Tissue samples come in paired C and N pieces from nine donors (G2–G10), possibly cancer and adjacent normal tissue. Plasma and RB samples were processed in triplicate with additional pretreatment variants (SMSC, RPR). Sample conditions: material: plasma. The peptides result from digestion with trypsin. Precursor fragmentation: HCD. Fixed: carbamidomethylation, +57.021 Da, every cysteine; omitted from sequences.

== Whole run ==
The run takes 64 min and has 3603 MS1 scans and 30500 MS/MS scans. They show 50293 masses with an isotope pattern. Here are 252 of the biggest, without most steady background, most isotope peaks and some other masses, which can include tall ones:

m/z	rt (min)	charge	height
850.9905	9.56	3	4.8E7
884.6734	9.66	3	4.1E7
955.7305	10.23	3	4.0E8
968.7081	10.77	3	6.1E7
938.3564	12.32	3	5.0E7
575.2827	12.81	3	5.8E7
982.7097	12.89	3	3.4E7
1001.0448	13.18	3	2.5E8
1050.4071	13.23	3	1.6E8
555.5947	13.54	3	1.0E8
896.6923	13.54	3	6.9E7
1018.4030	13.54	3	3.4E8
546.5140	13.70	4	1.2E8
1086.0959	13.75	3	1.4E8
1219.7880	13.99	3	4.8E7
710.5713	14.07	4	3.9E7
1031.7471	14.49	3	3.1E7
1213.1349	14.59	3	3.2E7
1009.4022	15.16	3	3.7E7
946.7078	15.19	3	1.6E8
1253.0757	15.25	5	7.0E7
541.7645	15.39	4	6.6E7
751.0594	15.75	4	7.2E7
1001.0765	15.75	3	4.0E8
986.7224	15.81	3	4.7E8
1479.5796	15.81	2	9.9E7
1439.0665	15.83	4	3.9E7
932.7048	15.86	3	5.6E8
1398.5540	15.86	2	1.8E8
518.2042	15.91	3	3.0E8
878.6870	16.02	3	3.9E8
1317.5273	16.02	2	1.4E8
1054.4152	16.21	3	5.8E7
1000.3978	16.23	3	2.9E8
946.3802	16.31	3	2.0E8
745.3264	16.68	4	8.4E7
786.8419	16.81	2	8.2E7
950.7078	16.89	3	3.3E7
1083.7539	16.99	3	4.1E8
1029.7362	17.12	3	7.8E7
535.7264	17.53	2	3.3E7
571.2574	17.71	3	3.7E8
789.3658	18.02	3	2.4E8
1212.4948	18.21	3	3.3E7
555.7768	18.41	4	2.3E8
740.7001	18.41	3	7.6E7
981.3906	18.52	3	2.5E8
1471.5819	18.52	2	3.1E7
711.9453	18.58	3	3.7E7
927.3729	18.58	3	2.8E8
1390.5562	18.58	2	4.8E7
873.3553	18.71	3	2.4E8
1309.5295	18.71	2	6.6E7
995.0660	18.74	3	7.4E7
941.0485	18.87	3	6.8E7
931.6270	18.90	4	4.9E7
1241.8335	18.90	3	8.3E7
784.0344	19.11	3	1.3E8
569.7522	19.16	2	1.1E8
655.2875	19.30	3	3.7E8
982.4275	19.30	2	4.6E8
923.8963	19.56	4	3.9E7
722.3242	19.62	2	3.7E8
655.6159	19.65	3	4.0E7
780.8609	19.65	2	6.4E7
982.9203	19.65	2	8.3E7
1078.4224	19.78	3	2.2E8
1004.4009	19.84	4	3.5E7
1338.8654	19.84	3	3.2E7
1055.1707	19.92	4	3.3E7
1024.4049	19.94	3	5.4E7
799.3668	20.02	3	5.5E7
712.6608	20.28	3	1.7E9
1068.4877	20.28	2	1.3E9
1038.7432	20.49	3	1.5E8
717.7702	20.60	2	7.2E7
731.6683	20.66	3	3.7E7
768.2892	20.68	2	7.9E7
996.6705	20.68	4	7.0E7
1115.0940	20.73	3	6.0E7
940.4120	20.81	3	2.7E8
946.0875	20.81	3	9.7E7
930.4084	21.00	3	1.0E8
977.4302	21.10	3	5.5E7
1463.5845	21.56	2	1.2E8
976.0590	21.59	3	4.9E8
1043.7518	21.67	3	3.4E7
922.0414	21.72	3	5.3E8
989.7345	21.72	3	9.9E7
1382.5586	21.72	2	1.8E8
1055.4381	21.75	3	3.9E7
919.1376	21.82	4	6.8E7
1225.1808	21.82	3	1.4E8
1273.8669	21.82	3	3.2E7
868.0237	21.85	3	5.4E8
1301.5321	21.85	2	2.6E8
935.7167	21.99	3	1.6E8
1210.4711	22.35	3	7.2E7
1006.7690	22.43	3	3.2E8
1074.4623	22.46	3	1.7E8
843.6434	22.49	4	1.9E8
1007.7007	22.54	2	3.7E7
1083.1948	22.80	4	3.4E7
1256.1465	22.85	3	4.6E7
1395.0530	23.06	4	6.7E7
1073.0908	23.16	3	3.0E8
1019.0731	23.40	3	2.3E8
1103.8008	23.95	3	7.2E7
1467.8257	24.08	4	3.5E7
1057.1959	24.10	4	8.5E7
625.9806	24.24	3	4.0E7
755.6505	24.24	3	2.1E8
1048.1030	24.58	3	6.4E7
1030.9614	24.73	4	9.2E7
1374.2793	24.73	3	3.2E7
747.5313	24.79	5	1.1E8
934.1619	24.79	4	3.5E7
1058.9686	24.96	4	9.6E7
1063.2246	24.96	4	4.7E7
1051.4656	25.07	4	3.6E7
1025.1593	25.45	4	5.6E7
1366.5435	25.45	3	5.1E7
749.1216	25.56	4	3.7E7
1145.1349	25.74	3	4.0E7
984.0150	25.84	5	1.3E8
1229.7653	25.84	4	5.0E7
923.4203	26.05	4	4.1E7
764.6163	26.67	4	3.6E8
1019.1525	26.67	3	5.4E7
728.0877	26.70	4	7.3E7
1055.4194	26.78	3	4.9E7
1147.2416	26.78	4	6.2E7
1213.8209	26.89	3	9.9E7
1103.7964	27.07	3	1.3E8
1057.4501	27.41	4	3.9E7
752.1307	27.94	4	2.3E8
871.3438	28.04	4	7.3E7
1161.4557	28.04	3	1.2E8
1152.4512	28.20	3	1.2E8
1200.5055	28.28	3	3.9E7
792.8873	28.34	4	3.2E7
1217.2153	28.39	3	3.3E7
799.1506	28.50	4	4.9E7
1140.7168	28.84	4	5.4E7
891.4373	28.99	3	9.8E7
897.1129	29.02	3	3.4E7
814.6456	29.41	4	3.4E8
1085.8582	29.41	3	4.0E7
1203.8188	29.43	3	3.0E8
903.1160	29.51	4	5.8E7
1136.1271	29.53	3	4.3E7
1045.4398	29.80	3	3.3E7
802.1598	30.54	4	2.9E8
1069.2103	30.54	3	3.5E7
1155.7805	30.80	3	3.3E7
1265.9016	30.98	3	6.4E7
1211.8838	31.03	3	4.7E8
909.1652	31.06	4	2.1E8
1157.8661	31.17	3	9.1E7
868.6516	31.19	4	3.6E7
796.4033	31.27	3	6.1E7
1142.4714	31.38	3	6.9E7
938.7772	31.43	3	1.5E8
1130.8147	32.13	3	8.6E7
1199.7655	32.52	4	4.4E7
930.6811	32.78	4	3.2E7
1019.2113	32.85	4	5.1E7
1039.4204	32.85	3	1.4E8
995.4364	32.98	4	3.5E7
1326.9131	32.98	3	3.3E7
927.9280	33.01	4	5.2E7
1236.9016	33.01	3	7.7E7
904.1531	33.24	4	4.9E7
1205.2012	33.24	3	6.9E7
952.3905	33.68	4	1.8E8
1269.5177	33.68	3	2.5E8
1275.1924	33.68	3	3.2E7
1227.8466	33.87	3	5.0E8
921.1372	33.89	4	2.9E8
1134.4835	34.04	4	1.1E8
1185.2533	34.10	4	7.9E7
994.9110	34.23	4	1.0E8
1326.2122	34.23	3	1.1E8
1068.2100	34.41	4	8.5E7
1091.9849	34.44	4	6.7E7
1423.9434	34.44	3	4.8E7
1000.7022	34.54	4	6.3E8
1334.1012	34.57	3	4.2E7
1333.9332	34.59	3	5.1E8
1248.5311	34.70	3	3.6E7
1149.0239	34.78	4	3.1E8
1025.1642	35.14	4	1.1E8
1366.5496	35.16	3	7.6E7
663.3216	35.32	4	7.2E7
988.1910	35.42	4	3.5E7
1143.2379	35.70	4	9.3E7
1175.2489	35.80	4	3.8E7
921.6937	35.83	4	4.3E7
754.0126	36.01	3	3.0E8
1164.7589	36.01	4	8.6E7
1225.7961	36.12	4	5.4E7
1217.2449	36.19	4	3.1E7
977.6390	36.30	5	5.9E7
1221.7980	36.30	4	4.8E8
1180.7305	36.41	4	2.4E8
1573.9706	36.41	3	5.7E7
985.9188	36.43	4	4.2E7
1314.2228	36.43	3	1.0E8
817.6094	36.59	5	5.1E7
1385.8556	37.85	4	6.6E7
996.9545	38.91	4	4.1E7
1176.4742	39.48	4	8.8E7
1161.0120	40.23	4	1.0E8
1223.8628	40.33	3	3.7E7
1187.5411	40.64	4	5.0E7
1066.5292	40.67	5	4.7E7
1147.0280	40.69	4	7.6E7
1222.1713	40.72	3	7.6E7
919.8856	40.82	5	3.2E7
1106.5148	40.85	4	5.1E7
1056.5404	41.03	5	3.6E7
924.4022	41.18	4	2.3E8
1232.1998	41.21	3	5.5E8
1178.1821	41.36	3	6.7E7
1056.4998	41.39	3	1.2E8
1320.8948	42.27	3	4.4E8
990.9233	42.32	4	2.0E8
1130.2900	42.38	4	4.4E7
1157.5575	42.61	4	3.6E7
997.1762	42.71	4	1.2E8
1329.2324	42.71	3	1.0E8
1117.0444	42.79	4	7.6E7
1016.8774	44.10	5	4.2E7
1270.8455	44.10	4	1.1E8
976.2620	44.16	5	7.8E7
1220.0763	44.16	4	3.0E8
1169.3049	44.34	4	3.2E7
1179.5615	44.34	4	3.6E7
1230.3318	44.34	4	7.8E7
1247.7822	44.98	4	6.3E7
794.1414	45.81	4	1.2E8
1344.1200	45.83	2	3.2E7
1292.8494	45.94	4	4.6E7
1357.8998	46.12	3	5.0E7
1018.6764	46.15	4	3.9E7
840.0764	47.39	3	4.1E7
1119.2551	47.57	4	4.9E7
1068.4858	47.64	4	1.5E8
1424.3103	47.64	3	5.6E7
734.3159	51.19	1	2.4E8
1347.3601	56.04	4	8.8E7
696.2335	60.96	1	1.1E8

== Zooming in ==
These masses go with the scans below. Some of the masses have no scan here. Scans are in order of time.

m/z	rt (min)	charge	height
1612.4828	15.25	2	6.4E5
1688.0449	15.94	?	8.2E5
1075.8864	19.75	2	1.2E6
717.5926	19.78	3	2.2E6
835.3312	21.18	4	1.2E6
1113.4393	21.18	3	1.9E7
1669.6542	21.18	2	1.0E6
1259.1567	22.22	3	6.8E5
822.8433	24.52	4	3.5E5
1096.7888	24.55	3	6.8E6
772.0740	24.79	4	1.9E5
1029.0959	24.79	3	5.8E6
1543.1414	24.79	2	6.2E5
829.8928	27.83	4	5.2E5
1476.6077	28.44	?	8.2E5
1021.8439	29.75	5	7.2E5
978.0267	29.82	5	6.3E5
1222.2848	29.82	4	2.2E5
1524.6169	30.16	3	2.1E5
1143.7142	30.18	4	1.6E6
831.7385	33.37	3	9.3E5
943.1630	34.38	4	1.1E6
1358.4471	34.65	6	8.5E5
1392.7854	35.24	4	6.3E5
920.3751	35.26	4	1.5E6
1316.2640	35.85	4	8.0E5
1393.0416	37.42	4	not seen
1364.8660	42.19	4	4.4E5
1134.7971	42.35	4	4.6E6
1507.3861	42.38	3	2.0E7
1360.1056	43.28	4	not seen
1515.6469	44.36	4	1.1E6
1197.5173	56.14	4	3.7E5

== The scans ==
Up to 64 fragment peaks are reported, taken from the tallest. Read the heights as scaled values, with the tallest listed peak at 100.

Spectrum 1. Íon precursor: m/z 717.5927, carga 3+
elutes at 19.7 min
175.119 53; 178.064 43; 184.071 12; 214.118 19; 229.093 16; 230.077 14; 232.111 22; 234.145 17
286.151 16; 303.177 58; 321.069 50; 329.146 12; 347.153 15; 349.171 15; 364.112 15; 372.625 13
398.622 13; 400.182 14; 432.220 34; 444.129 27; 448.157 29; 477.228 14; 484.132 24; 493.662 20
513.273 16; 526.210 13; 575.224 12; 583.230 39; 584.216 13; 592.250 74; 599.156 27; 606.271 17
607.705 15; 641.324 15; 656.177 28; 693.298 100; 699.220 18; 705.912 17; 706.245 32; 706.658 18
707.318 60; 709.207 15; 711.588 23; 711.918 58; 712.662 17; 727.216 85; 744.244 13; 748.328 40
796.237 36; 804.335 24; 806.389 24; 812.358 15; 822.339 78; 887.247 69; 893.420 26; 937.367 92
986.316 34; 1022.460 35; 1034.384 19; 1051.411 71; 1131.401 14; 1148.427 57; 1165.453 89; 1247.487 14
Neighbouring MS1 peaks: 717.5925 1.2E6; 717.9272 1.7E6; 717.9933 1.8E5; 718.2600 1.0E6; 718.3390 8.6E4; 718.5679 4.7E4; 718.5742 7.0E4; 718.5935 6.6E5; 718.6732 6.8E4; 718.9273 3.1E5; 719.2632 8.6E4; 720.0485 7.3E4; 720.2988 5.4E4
Peptide call: CCYDGACVNNDETCEQR 0.99
Assignments:
m/z 175.119: y1
m/z 214.118: int(VN)
m/z 229.093: int(NN)
m/z 230.077: int(ND)
m/z 286.151: y2-NH3
m/z 303.177: y2
m/z 321.069: b2
m/z 347.153: y5(2+)
m/z 432.220: y3
m/z 484.132: b3
m/z 526.210: y8(2+)
m/z 575.224: y4-NH3
m/z 583.230: y9(2+)
m/z 592.250: y4
m/z 599.156: b4
m/z 656.177: b5
m/z 693.298: y5
m/z 699.220: a6
m/z 709.207: b6-H2O
m/z 711.588: p-H2O(3+)
m/z 711.918: p-NH3(3+)
m/z 727.216: b6
m/z 804.335: y6-H2O
m/z 822.339: y6
m/z 887.247: b7
m/z 937.367: y7
m/z 986.316: b8
m/z 1034.384: y8-NH3
m/z 1051.411: y8
m/z 1148.427: y9-NH3
m/z 1165.453: y9
m/z 1247.487: y10-NH3

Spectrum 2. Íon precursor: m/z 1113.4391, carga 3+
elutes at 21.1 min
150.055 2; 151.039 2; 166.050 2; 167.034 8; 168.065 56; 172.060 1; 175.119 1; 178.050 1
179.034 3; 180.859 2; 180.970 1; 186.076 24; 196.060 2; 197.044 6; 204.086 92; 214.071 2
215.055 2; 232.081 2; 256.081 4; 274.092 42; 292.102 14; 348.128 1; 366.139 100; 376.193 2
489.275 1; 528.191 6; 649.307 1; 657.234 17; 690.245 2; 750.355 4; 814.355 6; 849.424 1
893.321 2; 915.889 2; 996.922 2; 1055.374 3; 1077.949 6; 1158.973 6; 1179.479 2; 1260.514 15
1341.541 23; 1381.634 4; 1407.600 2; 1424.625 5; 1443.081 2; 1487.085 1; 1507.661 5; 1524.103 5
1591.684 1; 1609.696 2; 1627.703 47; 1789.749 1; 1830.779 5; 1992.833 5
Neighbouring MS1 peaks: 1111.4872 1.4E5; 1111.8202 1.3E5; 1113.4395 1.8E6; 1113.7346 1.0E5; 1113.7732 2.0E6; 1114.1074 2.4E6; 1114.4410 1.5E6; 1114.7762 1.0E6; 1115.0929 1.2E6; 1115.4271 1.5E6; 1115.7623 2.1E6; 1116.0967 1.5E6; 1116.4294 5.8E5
Peptide call: MDGASN[+1913.6770]VTCINSR 0.90
Assignments:
m/z 168.065: oxonium HexNAc-2H2O
m/z 175.119: y1
m/z 186.076: oxonium HexNAc-H2O
m/z 204.086: oxonium HexNAc
m/z 274.092: oxonium NeuAc-H2O
m/z 292.102: oxonium NeuAc
m/z 366.139: oxonium HexHexNAc
m/z 376.193: y3
m/z 489.275: y4
m/z 528.191: oxonium Hex2HexNAc
m/z 649.307: y5
m/z 657.234: oxonium HexHexNAcNeuAc
m/z 750.355: y6
m/z 814.355: Y1(2+)
m/z 849.424: y7
m/z 915.889: Y2(2+)
m/z 996.922: Y3(2+)
m/z 1077.949: Y4(2+)
m/z 1158.973: Y5(2+)
m/z 1424.625: Y0
m/z 1627.703: Y1
m/z 1830.779: Y2
m/z 1992.833: Y3

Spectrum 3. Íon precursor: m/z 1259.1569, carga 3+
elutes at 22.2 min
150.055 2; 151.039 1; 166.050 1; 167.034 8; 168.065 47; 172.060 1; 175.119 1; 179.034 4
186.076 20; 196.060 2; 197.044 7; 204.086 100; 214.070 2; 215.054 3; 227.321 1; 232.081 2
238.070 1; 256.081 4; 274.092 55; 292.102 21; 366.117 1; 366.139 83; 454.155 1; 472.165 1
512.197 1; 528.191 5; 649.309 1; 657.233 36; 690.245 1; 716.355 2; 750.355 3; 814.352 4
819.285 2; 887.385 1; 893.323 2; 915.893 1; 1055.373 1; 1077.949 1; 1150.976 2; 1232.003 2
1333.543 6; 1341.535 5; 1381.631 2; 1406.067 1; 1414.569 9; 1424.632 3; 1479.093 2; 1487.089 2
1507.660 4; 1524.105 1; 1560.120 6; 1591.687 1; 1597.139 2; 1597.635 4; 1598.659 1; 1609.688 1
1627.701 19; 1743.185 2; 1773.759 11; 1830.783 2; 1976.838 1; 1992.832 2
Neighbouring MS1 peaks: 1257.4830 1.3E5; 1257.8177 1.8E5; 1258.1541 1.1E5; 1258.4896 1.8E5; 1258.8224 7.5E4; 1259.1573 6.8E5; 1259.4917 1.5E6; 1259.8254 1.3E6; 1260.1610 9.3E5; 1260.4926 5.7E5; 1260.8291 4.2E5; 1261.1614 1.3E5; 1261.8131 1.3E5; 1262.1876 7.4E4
Peptide call: MDGASN[+2350.8304]VTCINSR 0.90
Assignments:
m/z 168.065: oxonium HexNAc-2H2O
m/z 175.119: y1
m/z 186.076: oxonium HexNAc-H2O
m/z 204.086: oxonium HexNAc
m/z 274.092: oxonium NeuAc-H2O
m/z 292.102: oxonium NeuAc
m/z 366.139: oxonium HexHexNAc
m/z 512.197: oxonium HexHexNAcFuc
m/z 528.191: oxonium Hex2HexNAc
m/z 649.309: y5
m/z 657.233: oxonium HexHexNAcNeuAc
m/z 750.355: y6
m/z 814.352: Y1(2+)
m/z 887.385: Y1+Fuc(2+)
m/z 915.893: Y2(2+)
m/z 1077.949: Y4(2+)
m/z 1424.632: Y0
m/z 1627.701: Y1
m/z 1773.759: Y1+Fuc
m/z 1830.783: Y2
m/z 1976.838: Y2+Fuc
m/z 1992.832: Y3

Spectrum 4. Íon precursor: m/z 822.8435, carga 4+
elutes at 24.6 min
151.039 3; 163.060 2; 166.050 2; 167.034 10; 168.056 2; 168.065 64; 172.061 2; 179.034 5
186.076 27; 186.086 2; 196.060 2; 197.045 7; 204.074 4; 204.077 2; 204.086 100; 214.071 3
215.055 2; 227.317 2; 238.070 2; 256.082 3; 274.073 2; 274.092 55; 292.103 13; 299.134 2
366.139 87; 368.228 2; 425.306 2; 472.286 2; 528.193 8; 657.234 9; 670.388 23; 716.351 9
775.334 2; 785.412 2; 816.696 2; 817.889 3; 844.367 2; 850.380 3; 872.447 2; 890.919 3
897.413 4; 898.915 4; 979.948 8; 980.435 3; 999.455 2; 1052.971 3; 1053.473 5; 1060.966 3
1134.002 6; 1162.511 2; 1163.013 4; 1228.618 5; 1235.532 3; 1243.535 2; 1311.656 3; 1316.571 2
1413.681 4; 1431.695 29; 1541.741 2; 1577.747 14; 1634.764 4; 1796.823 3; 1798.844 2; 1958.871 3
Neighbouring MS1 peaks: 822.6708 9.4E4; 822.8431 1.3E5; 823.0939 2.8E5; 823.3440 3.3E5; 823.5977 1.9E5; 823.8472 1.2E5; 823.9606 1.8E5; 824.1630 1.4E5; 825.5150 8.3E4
Peptide call: EN[+2059.7349]ISDPTSPLR 0.90
Assignments:
m/z 168.065: oxonium HexNAc-2H2O
m/z 186.076: oxonium HexNAc-H2O
m/z 204.086: oxonium HexNAc
m/z 274.092: oxonium NeuAc-H2O
m/z 292.103: oxonium NeuAc
m/z 366.139: oxonium HexHexNAc
m/z 368.228: y3-NH3
m/z 472.286: y4
m/z 528.193: oxonium Hex2HexNAc
m/z 657.234: oxonium HexHexNAcNeuAc
m/z 670.388: y6
m/z 716.351: Y1(2+)
m/z 785.412: y7
m/z 817.889: Y2(2+)
m/z 844.367: b8
m/z 872.447: y8
m/z 890.919: Y2+Fuc(2+)
m/z 898.915: Y3(2+)
m/z 979.948: Y4(2+)
m/z 1060.966: Y5(2+)
m/z 1228.618: Y0
m/z 1431.695: Y1
m/z 1577.747: Y1+Fuc
m/z 1634.764: Y2
m/z 1796.823: Y3
m/z 1958.871: Y4

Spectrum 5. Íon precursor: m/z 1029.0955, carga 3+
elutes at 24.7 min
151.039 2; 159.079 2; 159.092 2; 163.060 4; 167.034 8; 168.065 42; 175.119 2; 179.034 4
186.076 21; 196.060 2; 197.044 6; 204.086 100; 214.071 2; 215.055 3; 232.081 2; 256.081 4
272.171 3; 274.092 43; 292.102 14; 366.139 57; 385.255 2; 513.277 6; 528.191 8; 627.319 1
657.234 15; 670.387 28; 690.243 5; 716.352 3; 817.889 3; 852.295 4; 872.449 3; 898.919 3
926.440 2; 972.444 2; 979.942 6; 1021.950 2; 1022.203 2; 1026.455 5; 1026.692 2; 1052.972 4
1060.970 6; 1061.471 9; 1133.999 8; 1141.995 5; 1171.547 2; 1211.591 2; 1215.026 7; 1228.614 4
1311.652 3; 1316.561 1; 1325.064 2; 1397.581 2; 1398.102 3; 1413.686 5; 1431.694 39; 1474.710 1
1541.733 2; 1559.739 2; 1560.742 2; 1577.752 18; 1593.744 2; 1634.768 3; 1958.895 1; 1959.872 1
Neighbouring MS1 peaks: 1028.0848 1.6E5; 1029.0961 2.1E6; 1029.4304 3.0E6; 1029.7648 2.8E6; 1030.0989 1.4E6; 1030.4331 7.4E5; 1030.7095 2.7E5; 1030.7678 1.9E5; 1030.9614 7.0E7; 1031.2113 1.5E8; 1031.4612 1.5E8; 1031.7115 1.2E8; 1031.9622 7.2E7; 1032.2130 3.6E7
Peptide call: EN[+1856.6556]ISDPTSPLR 0.90
Assignments:
m/z 168.065: oxonium HexNAc-2H2O
m/z 175.119: y1
m/z 186.076: oxonium HexNAc-H2O
m/z 204.086: oxonium HexNAc
m/z 274.092: oxonium NeuAc-H2O
m/z 292.102: oxonium NeuAc
m/z 366.139: oxonium HexHexNAc
m/z 385.255: y3
m/z 528.191: oxonium Hex2HexNAc
m/z 657.234: oxonium HexHexNAcNeuAc
m/z 670.387: y6
m/z 716.352: Y1(2+)
m/z 817.889: Y2(2+)
m/z 872.449: y8
m/z 898.919: Y3(2+)
m/z 979.942: Y4(2+)
m/z 1060.970: Y5(2+)
m/z 1061.471: Y5(2+) iso1
m/z 1228.614: Y0
m/z 1431.694: Y1
m/z 1577.752: Y1+Fuc
m/z 1634.768: Y2
m/z 1958.895: Y4

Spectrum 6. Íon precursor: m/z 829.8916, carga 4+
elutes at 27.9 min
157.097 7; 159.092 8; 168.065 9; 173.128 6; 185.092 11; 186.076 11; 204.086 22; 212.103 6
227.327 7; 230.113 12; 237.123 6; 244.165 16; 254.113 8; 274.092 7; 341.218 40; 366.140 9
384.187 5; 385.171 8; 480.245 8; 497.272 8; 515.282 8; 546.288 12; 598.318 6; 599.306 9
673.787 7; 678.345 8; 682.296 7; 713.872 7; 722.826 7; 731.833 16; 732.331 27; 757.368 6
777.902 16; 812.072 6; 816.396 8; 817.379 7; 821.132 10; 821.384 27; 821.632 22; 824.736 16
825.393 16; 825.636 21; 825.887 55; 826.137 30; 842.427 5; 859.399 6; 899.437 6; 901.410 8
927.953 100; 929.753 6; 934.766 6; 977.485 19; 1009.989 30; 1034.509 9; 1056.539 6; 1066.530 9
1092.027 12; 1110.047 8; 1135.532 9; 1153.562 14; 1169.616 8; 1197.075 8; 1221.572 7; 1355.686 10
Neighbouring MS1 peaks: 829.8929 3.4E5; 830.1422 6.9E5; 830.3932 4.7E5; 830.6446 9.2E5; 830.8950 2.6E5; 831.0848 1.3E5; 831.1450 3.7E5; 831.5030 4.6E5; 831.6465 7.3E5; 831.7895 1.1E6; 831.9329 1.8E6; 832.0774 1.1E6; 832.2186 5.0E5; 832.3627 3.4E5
Peptide call: unidentified

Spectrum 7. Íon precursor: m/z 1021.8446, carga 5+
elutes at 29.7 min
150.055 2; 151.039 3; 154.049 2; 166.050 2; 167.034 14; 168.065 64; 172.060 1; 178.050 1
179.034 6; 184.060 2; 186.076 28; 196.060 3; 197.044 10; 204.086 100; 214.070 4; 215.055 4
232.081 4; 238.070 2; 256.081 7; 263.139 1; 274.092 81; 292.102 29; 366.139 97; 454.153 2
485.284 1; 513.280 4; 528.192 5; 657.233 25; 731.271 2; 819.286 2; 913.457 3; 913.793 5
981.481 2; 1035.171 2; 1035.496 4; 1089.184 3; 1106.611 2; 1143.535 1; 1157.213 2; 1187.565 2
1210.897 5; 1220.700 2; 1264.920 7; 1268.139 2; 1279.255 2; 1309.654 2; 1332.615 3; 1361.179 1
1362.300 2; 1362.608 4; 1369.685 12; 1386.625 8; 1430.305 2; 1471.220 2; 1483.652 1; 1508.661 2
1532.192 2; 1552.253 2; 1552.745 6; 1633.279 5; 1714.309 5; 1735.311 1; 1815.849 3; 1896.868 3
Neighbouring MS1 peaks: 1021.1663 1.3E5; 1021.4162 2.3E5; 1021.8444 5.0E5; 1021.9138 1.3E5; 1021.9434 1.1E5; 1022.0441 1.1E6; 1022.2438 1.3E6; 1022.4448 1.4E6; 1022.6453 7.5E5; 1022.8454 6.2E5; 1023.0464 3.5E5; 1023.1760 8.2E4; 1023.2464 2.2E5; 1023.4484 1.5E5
Peptide call: none found

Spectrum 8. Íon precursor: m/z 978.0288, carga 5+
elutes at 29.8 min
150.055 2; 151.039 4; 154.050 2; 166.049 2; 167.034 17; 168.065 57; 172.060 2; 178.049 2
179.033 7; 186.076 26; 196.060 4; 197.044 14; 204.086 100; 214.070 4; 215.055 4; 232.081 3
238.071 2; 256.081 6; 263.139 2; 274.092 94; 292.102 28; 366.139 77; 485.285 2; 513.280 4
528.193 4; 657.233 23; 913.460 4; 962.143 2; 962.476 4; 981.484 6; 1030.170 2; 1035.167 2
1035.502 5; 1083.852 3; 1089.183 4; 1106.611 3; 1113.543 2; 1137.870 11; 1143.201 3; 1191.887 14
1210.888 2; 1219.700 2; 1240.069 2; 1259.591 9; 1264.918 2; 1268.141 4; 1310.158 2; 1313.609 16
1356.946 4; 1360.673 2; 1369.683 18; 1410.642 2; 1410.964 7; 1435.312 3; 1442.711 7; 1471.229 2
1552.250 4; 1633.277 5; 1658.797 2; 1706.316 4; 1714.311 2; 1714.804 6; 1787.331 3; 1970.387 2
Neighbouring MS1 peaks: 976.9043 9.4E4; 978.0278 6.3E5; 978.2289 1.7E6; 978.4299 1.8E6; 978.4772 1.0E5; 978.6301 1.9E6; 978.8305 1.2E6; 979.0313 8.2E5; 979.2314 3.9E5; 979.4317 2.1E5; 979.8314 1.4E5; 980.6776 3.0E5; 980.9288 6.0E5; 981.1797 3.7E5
Peptide call: VYIHPFHLVIHN[+2350.8304]ESTCEQLAK 0.90
Assignments:
m/z 168.065: oxonium HexNAc-2H2O
m/z 186.076: oxonium HexNAc-H2O
m/z 204.086: oxonium HexNAc
m/z 263.139: b2
m/z 274.092: oxonium NeuAc-H2O
m/z 292.102: oxonium NeuAc
m/z 366.139: oxonium HexHexNAc
m/z 485.285: a4
m/z 513.280: b4
m/z 528.193: oxonium Hex2HexNAc
m/z 657.233: oxonium HexHexNAcNeuAc
m/z 913.460: Y1(3+)
m/z 962.143: Y1+Fuc(3+)
m/z 962.476: Y1+Fuc(3+) iso1
m/z 1035.167: Y3(3+)
m/z 1035.502: Y3(3+) iso1
m/z 1089.183: Y4(3+)
m/z 1106.611: b9
m/z 1143.201: Y5(3+)
m/z 1219.700: b10
m/z 1268.141: Y0(2+)
m/z 1369.683: Y1(2+)
m/z 1442.711: Y1+Fuc(2+)
m/z 1471.229: Y2(2+)
m/z 1552.250: Y3(2+)
m/z 1633.277: Y4(2+)
m/z 1714.311: Y5(2+)
m/z 1714.804: Y5(2+) iso1

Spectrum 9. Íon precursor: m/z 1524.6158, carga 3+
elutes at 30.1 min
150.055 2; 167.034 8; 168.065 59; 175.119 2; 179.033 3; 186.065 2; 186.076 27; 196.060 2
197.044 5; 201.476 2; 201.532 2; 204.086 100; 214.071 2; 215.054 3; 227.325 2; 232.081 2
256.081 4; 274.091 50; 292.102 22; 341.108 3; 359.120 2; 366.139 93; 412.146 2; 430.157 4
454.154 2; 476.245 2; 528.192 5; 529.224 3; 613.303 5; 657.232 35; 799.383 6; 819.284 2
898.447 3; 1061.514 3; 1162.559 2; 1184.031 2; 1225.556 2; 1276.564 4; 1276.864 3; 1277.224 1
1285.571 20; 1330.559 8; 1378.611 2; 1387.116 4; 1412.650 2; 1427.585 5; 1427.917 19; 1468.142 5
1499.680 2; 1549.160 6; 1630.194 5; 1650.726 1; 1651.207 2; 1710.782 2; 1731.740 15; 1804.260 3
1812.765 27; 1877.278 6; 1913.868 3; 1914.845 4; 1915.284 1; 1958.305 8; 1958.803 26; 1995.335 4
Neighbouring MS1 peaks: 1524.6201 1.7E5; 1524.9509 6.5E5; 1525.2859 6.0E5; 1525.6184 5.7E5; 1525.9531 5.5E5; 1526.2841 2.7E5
Peptide call: EDNAVQPN[+2204.7724]SSYTYVWHATER 0.90
Assignments:
m/z 168.065: oxonium HexNAc-2H2O
m/z 175.119: y1
m/z 186.076: oxonium HexNAc-H2O
m/z 204.086: oxonium HexNAc
m/z 274.091: oxonium NeuAc-H2O
m/z 292.102: oxonium NeuAc
m/z 341.108: b3-H2O
m/z 359.120: b3
m/z 366.139: oxonium HexHexNAc
m/z 412.146: b4-H2O
m/z 430.157: b4
m/z 476.245: y4
m/z 528.192: oxonium Hex2HexNAc
m/z 529.224: b5
m/z 613.303: y5
m/z 657.232: oxonium HexHexNAcNeuAc
m/z 799.383: y6
m/z 898.447: y7
m/z 1061.514: y8
m/z 1162.559: y9
m/z 1184.031: Y0(2+)
m/z 1285.571: Y1(2+)
m/z 1387.116: Y2(2+)
m/z 1412.650: y11
m/z 1468.142: Y3(2+)
m/z 1499.680: y12
m/z 1549.160: Y4(2+)
m/z 1630.194: Y5(2+)
m/z 1710.782: y14

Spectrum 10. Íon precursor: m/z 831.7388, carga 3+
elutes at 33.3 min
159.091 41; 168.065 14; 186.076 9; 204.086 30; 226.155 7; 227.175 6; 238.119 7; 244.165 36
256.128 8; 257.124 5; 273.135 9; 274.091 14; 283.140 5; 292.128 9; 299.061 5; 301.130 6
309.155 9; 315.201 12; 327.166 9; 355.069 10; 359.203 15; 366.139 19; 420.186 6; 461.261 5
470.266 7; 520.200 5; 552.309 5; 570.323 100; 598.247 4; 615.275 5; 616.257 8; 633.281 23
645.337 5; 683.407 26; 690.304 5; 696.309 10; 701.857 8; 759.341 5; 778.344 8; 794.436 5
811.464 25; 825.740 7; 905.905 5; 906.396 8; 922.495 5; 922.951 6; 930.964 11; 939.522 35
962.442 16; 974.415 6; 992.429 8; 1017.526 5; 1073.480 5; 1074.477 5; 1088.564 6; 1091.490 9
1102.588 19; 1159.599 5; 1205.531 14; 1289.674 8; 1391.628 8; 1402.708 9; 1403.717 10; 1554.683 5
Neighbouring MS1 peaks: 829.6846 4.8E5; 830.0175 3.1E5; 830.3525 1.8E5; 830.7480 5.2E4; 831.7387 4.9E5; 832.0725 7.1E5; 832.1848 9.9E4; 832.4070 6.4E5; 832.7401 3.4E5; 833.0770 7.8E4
Peptide call: SGSSSNIGSNTVNWYQQLPGTAPK 0.99
Assignments:
m/z 159.091: imm(W)
m/z 226.155: y2-H2O
m/z 238.119: int(PGT-H2O)
m/z 244.165: y2
m/z 256.128: int(PGT)
m/z 257.124: int(QQ)
m/z 273.135: int(NW-CO)
m/z 292.128: int(YQ)
m/z 301.130: int(NW)
m/z 315.201: y3
m/z 327.166: int(PGTA)
m/z 420.186: int(YQQ)
m/z 461.261: y9-H2O(2+)
m/z 470.266: y9(2+)
m/z 520.200: b6
m/z 552.309: y6-H2O
m/z 570.323: y6
m/z 615.275: b7-H2O
m/z 616.257: b7-NH3
m/z 633.281: b7
m/z 683.407: y7
m/z 690.304: b8
m/z 701.857: y12(2+)
m/z 794.436: y8-NH3
m/z 811.464: y8
m/z 825.740: p-H2O(3+)
m/z 922.495: y9-NH3
m/z 930.964: y17(2+)
m/z 939.522: y9
m/z 974.415: b11-H2O
m/z 992.429: b11
m/z 1073.480: b12-H2O
m/z 1074.477: b12-NH3
m/z 1091.490: b12
m/z 1102.588: y10
m/z 1205.531: b13
m/z 1402.708: y12
m/z 1403.717: y12 iso1
m/z 1554.683: b15

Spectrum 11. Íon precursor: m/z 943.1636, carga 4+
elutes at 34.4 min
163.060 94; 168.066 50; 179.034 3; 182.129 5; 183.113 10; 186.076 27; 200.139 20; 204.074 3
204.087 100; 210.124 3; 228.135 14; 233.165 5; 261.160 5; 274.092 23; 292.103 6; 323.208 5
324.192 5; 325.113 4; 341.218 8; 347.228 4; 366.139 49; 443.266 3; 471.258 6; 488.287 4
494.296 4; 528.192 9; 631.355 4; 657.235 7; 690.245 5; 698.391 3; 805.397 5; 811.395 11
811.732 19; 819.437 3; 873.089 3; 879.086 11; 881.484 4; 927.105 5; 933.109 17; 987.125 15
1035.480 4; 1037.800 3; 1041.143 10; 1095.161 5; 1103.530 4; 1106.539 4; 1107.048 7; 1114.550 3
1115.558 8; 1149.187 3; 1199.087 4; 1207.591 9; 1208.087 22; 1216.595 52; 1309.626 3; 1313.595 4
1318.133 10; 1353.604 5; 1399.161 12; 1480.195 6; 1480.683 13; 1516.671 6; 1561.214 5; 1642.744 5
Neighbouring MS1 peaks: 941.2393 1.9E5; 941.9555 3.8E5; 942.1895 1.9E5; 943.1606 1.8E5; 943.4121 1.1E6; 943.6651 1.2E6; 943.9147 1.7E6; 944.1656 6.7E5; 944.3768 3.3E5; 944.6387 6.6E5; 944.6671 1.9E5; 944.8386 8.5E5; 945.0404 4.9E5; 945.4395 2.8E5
Peptide call: QVLFLDTVYGNCSTHFTVK with an N-glycan of about 1541 Da, composition not settled 0.90
Assignments:
m/z 168.066: oxonium HexNAc-2H2O
m/z 186.076: oxonium HexNAc-H2O
m/z 200.139: a2
m/z 204.087: oxonium HexNAc
m/z 210.124: b2-H2O
m/z 228.135: b2
m/z 233.165: int(LF-CO)
m/z 261.160: int(LF)
m/z 323.208: b3-H2O
m/z 324.192: b3-NH3
m/z 341.218: b3
m/z 347.228: y3
m/z 366.139: oxonium HexHexNAc
m/z 471.258: b4-NH3
m/z 488.287: b4
m/z 494.296: y4
m/z 528.192: oxonium Hex2HexNAc
m/z 631.355: y5
m/z 698.391: b6-H2O
m/z 811.395: Y1(3+)
m/z 811.732: Y1(3+) iso1
m/z 819.437: y7
m/z 879.086: Y2(3+)
m/z 933.109: Y3(3+)
m/z 987.125: Y4(3+)
m/z 1041.143: Y5(3+)
m/z 1216.595: Y1(2+)
m/z 1313.595: y11
m/z 1318.133: Y2(2+)
m/z 1399.161: Y3(2+)
m/z 1480.195: Y4(2+)
m/z 1480.683: b13-NH3
m/z 1561.214: Y5(2+)

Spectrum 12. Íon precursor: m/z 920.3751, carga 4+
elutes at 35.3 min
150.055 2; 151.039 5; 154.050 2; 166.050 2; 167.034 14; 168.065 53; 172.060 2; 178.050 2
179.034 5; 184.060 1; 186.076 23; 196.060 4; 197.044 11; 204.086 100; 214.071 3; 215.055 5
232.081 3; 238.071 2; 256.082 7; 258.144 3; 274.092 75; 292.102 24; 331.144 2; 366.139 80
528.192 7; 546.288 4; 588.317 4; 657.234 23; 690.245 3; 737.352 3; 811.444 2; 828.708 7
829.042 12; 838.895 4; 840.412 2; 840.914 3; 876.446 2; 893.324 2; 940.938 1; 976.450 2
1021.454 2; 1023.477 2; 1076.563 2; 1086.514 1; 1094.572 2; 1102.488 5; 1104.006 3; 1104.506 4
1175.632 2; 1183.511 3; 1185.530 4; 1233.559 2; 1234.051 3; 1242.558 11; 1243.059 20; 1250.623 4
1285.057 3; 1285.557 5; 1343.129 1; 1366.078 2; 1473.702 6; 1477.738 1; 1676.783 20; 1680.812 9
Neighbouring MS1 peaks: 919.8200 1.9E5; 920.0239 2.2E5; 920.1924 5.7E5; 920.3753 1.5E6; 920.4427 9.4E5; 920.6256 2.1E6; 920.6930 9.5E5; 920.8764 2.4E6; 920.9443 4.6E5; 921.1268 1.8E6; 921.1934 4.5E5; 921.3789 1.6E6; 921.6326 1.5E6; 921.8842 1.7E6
Peptide call: unknown

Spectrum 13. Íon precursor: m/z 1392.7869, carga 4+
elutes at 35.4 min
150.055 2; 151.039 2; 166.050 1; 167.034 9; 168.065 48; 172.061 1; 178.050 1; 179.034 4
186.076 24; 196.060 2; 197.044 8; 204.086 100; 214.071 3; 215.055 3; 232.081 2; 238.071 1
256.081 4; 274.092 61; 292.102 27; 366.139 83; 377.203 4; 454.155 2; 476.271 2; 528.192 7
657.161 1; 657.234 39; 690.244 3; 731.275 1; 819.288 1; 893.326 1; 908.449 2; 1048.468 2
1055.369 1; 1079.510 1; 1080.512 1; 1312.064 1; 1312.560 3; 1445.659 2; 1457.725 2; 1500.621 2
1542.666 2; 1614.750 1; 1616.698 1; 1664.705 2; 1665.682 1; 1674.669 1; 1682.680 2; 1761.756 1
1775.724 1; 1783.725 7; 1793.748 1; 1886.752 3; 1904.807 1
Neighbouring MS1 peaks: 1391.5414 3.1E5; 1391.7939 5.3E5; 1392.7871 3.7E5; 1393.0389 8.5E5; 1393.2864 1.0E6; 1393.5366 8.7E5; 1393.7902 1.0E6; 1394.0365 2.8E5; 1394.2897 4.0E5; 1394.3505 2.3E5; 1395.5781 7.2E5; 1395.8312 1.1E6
Peptide call: not identified

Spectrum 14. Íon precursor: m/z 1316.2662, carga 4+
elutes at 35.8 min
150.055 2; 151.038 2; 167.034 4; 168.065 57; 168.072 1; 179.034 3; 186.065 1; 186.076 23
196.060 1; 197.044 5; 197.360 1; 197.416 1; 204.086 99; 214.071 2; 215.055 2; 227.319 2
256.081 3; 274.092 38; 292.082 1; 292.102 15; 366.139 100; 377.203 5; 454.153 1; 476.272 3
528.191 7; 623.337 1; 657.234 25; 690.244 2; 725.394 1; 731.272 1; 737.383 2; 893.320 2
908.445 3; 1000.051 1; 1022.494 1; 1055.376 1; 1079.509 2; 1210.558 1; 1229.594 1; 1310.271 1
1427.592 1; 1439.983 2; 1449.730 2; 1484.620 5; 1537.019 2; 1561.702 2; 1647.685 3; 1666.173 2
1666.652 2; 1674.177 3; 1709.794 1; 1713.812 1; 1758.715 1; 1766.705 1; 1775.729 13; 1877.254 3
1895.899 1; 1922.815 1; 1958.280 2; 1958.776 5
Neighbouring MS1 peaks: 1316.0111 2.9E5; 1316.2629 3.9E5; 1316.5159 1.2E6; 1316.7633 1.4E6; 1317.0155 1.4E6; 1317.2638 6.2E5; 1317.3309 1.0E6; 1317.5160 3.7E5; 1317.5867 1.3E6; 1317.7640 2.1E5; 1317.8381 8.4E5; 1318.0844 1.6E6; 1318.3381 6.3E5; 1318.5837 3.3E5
Peptide call: YFYN[+1913.6770]GTSMACETFQYGGCMGNGNNFVTEK isolated at M+1 0.90
Assignments:
m/z 168.065: oxonium HexNAc-2H2O
m/z 186.076: oxonium HexNAc-H2O
m/z 204.086: oxonium HexNAc
m/z 274.092: oxonium NeuAc-H2O
m/z 292.102: oxonium NeuAc
m/z 366.139: oxonium HexHexNAc
m/z 377.203: y3
m/z 476.272: y4
m/z 528.191: oxonium Hex2HexNAc
m/z 623.337: y5
m/z 657.234: oxonium HexHexNAcNeuAc
m/z 737.383: y6
m/z 908.445: y8
m/z 1022.494: y9
m/z 1079.509: y10
m/z 1210.558: y11
m/z 1427.592: y13
m/z 1484.620: y14
m/z 1647.685: y15
m/z 1674.177: Y0(2+)
m/z 1758.715: y16-NH3
m/z 1775.729: y16
m/z 1877.254: Y2(2+)
m/z 1922.815: y17
m/z 1958.280: Y3(2+)
m/z 1958.776: Y3(2+) iso1

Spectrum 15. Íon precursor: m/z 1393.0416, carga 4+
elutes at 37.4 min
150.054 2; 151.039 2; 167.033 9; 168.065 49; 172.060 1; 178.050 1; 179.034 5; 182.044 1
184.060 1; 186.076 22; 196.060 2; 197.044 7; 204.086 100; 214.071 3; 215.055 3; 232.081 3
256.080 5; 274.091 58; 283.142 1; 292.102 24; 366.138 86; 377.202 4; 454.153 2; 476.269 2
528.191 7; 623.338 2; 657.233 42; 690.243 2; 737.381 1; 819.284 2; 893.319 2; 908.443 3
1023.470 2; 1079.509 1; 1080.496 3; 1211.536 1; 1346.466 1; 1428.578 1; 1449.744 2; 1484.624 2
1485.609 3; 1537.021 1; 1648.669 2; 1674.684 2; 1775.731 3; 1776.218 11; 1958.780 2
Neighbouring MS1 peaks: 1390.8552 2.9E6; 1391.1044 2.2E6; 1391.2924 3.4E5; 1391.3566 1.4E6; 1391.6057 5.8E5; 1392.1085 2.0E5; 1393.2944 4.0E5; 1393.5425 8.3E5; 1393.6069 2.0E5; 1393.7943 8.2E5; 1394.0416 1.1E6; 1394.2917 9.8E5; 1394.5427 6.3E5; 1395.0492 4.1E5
Peptide call: unknown

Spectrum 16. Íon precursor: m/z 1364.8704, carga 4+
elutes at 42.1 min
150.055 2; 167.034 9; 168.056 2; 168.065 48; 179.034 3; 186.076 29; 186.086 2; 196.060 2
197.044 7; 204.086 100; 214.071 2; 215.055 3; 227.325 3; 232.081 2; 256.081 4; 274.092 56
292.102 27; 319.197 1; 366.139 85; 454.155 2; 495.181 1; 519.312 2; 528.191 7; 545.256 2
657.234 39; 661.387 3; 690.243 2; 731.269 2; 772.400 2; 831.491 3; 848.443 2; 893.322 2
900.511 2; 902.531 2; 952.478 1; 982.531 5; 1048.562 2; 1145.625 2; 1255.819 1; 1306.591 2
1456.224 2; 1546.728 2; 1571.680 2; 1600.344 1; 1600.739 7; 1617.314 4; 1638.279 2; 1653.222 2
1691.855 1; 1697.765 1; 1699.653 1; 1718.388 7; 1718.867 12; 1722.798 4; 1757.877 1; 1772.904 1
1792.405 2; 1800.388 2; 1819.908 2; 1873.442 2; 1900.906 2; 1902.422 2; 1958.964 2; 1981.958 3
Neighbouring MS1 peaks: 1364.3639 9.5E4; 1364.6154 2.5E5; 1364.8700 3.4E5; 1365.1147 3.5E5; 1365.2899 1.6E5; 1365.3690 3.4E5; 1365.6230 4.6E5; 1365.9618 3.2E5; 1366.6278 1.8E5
Peptide call: IQSPLFTLDANADIGNGTTSANEAGIAASITAK plus an N-glycan near 2223 Da; its composition is open, taking the precursor as the M+1 isotope peak 0.90
Assignments:
m/z 168.065: oxonium HexNAc-2H2O
m/z 186.076: oxonium HexNAc-H2O
m/z 186.086: int(AN)
m/z 204.086: oxonium HexNAc
m/z 319.197: y3
m/z 366.139: oxonium HexHexNAc
m/z 519.312: y5
m/z 528.191: oxonium Hex2HexNAc
m/z 661.387: y7
m/z 831.491: y9
m/z 900.511: b8
m/z 902.531: y10
m/z 1145.625: y12
m/z 1819.908: Y2(2+)
m/z 1900.906: Y3(2+)
m/z 1981.958: Y4(2+)

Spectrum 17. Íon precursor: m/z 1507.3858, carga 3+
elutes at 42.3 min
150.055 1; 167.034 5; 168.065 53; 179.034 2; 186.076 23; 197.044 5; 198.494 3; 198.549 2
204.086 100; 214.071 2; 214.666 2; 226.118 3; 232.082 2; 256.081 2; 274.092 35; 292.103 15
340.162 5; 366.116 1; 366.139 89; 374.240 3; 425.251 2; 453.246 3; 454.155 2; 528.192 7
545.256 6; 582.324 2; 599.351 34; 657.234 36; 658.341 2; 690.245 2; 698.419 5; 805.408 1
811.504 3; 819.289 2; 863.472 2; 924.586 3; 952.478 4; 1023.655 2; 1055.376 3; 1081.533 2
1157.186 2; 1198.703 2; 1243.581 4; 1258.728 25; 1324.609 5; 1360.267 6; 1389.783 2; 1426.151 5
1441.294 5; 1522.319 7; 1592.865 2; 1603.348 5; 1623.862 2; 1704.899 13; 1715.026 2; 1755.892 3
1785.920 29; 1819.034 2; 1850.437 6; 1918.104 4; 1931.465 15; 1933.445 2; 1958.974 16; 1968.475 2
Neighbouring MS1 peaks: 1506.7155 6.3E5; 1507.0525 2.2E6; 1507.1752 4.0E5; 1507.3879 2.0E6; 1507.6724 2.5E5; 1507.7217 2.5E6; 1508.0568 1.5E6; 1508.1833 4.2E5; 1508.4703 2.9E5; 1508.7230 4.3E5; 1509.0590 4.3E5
Peptide call: VGQLQLSHN[+2204.7724]LSLVILVPQNLK isolated at M+2 0.90
Assignments:
m/z 168.065: oxonium HexNAc-2H2O
m/z 186.076: oxonium HexNAc-H2O
m/z 204.086: oxonium HexNAc
m/z 226.118: int(PQ)
m/z 274.092: oxonium NeuAc-H2O
m/z 292.103: oxonium NeuAc
m/z 340.162: int(PQN)
m/z 366.139: oxonium HexHexNAc
m/z 374.240: y3
m/z 453.246: int(PQNL)
m/z 528.192: oxonium Hex2HexNAc
m/z 582.324: y5-NH3
m/z 599.351: y5
m/z 657.234: oxonium HexHexNAcNeuAc
m/z 698.419: y6
m/z 811.504: y7
m/z 863.472: b8
m/z 924.586: y8
m/z 1023.655: y9
m/z 1157.186: Y0(2+)
m/z 1258.728: Y1(2+)
m/z 1360.267: Y2(2+)
m/z 1389.783: b13
m/z 1441.294: Y3(2+)
m/z 1522.319: Y4(2+)
m/z 1603.348: Y5(2+)
m/z 1715.026: b16

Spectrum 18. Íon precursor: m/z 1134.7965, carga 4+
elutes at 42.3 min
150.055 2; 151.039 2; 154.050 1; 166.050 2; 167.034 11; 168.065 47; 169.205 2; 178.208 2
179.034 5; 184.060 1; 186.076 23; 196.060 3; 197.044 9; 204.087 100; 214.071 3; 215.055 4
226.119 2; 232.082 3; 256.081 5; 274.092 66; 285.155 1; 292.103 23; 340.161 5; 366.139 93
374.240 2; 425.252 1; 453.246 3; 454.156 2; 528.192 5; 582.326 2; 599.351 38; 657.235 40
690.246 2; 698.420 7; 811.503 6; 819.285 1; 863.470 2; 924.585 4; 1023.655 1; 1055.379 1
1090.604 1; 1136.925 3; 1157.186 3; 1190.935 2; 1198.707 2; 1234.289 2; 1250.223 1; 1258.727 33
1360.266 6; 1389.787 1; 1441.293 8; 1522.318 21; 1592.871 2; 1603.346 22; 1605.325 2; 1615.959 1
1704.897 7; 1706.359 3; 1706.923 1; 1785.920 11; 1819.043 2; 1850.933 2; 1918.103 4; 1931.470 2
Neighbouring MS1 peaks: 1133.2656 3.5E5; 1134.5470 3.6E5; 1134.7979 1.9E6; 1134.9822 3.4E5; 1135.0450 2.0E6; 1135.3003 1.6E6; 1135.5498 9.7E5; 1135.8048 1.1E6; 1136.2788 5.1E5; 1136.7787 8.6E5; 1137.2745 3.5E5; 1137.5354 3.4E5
Peptide call: VGQLQLSHNLSLVILVPQNLK with an N-glycan of about 2223 Da, composition not settled 0.90
Assignments:
m/z 168.065: oxonium HexNAc-2H2O
m/z 186.076: oxonium HexNAc-H2O
m/z 204.087: oxonium HexNAc
m/z 226.119: int(PQ)
m/z 285.155: b3
m/z 340.161: int(PQN)
m/z 366.139: oxonium HexHexNAc
m/z 374.240: y3
m/z 453.246: int(PQNL)
m/z 528.192: oxonium Hex2HexNAc
m/z 582.326: y5-NH3
m/z 599.351: y5
m/z 698.420: y6
m/z 811.503: y7
m/z 863.470: b8
m/z 924.585: y8
m/z 1023.655: y9
m/z 1090.604: b10
m/z 1157.186: Y0(2+)
m/z 1258.727: Y1(2+)
m/z 1360.266: Y2(2+)
m/z 1389.787: b13
m/z 1441.293: Y3(2+)
m/z 1522.318: Y4(2+)
m/z 1603.346: Y5(2+)
m/z 1615.959: b15

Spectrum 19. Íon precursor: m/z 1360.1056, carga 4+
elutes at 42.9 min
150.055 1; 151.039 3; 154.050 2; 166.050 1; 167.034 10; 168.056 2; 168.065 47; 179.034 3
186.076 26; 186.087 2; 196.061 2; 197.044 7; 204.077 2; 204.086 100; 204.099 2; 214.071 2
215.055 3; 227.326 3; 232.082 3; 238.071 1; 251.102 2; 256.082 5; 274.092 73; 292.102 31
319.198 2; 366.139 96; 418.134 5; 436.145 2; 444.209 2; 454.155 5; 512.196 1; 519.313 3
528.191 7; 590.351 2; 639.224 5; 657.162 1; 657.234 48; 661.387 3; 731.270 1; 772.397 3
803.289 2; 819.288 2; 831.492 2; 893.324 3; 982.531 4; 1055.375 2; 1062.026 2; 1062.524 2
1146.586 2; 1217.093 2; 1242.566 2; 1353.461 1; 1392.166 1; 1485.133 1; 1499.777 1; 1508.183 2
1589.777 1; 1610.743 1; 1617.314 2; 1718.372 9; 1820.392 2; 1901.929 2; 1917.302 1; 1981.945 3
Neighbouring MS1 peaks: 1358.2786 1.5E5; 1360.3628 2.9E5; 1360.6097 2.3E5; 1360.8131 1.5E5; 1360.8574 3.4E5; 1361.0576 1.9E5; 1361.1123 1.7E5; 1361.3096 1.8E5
Peptide call: unidentified

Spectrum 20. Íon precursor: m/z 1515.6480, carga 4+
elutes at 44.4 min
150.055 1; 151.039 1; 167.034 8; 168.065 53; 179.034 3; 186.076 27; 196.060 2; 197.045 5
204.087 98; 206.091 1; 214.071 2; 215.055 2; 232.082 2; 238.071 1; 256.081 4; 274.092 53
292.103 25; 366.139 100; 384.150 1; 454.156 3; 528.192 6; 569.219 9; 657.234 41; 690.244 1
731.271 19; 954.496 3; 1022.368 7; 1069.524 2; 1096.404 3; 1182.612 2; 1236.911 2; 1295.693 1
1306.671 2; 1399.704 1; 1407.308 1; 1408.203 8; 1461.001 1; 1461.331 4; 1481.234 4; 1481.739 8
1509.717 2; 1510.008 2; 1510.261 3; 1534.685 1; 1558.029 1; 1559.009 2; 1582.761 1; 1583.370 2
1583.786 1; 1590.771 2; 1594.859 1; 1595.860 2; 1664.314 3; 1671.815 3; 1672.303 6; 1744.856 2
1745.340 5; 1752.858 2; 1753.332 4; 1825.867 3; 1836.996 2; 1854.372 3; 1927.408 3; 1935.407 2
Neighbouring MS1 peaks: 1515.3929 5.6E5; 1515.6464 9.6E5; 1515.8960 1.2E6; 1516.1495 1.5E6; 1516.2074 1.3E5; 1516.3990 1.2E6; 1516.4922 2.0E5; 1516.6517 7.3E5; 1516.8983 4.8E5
Peptide call: AFENVTDLQWLILDHNLLENSK with an N-glycan of about 3447 Da, composition not settled 0.90
Assignments:
m/z 168.065: oxonium HexNAc-2H2O
m/z 186.076: oxonium HexNAc-H2O
m/z 204.087: oxonium HexNAc
m/z 274.092: oxonium NeuAc-H2O
m/z 292.103: oxonium NeuAc
m/z 366.139: oxonium HexHexNAc
m/z 528.192: oxonium Hex2HexNAc
m/z 657.234: oxonium HexHexNAcNeuAc
m/z 954.496: y8
m/z 1069.524: y9
m/z 1182.612: y10
m/z 1295.693: y11
m/z 1306.671: Y0(2+)
m/z 1408.203: Y1(2+)
m/z 1481.234: Y1+Fuc(2+)
m/z 1481.739: Y1+Fuc(2+) iso1
m/z 1582.761: Y2+Fuc(2+)
m/z 1590.771: Y3(2+)
m/z 1594.859: y13
m/z 1595.860: y13 iso1
m/z 1671.815: Y4(2+)
m/z 1672.303: Y4(2+) iso1

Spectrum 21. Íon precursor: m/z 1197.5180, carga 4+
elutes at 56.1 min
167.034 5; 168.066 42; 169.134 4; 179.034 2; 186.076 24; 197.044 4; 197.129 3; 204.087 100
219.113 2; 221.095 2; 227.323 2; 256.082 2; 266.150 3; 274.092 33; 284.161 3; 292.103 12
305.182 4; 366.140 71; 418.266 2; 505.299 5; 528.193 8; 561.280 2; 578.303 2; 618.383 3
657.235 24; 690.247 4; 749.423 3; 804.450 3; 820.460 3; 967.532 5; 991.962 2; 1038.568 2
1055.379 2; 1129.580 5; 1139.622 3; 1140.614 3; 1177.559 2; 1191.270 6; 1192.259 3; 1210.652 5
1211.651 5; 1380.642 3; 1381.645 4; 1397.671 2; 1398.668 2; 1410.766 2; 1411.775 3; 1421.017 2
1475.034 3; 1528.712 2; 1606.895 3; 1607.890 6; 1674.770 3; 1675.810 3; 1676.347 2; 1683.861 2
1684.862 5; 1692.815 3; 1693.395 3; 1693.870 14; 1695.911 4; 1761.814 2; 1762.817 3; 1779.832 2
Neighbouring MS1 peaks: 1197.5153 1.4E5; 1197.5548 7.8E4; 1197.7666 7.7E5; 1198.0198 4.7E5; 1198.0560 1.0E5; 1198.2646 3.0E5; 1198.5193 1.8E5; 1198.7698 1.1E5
Peptide call: no reliable match

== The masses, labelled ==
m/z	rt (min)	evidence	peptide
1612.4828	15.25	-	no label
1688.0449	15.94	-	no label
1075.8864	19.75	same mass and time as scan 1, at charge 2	CCYDGACVNNDETCEQR
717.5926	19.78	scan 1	CCYDGACVNNDETCEQR
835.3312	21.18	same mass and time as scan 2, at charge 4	MDGASN[+1913.6770]VTCINSR
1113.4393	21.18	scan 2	MDGASN[+1913.6770]VTCINSR
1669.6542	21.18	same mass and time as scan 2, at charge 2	MDGASN[+1913.6770]VTCINSR
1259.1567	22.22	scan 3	MDGASN[+2350.8304]VTCINSR
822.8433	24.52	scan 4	EN[+2059.7349]ISDPTSPLR
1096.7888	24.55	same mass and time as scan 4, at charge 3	EN[+2059.7349]ISDPTSPLR
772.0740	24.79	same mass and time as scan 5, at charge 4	EN[+1856.6556]ISDPTSPLR
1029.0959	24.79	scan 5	EN[+1856.6556]ISDPTSPLR
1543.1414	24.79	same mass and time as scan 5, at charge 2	EN[+1856.6556]ISDPTSPLR
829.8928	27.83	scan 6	no label
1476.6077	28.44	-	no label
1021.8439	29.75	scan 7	no label
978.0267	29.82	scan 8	VYIHPFHLVIHN[+2350.8304]ESTCEQLAK
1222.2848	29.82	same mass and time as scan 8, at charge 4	VYIHPFHLVIHN[+2350.8304]ESTCEQLAK
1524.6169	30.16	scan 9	EDNAVQPN[+2204.7724]SSYTYVWHATER
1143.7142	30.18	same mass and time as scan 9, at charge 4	EDNAVQPN[+2204.7724]SSYTYVWHATER
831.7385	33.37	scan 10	SGSSSNIGSNTVNWYQQLPGTAPK
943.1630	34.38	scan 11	QVLFLDTVYGNCSTHFTVK, glycosylated (about 1541 Da of glycan, composition uncertain)
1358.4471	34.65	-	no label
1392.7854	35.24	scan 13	no label
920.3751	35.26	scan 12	no label
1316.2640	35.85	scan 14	YFYN[+1913.6770]GTSMACETFQYGGCMGNGNNFVTEK isolated at M+1
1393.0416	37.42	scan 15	no label
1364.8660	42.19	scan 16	IQSPLFTLDANADIGNGTTSANEAGIAASITAK carrying about 2223 Da of N-glycan of unsettled composition, taking the precursor as the M+1 isotope peak
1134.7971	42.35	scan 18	VGQLQLSHNLSLVILVPQNLK with an N-glycan of about 2223 Da, composition not settled
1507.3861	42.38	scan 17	VGQLQLSHN[+2204.7724]LSLVILVPQNLK isolated at M+2
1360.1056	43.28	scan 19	no label
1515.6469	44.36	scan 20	AFENVTDLQWLILDHNLLENSK plus an N-glycan near 3447 Da; its composition is open
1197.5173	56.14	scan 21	no label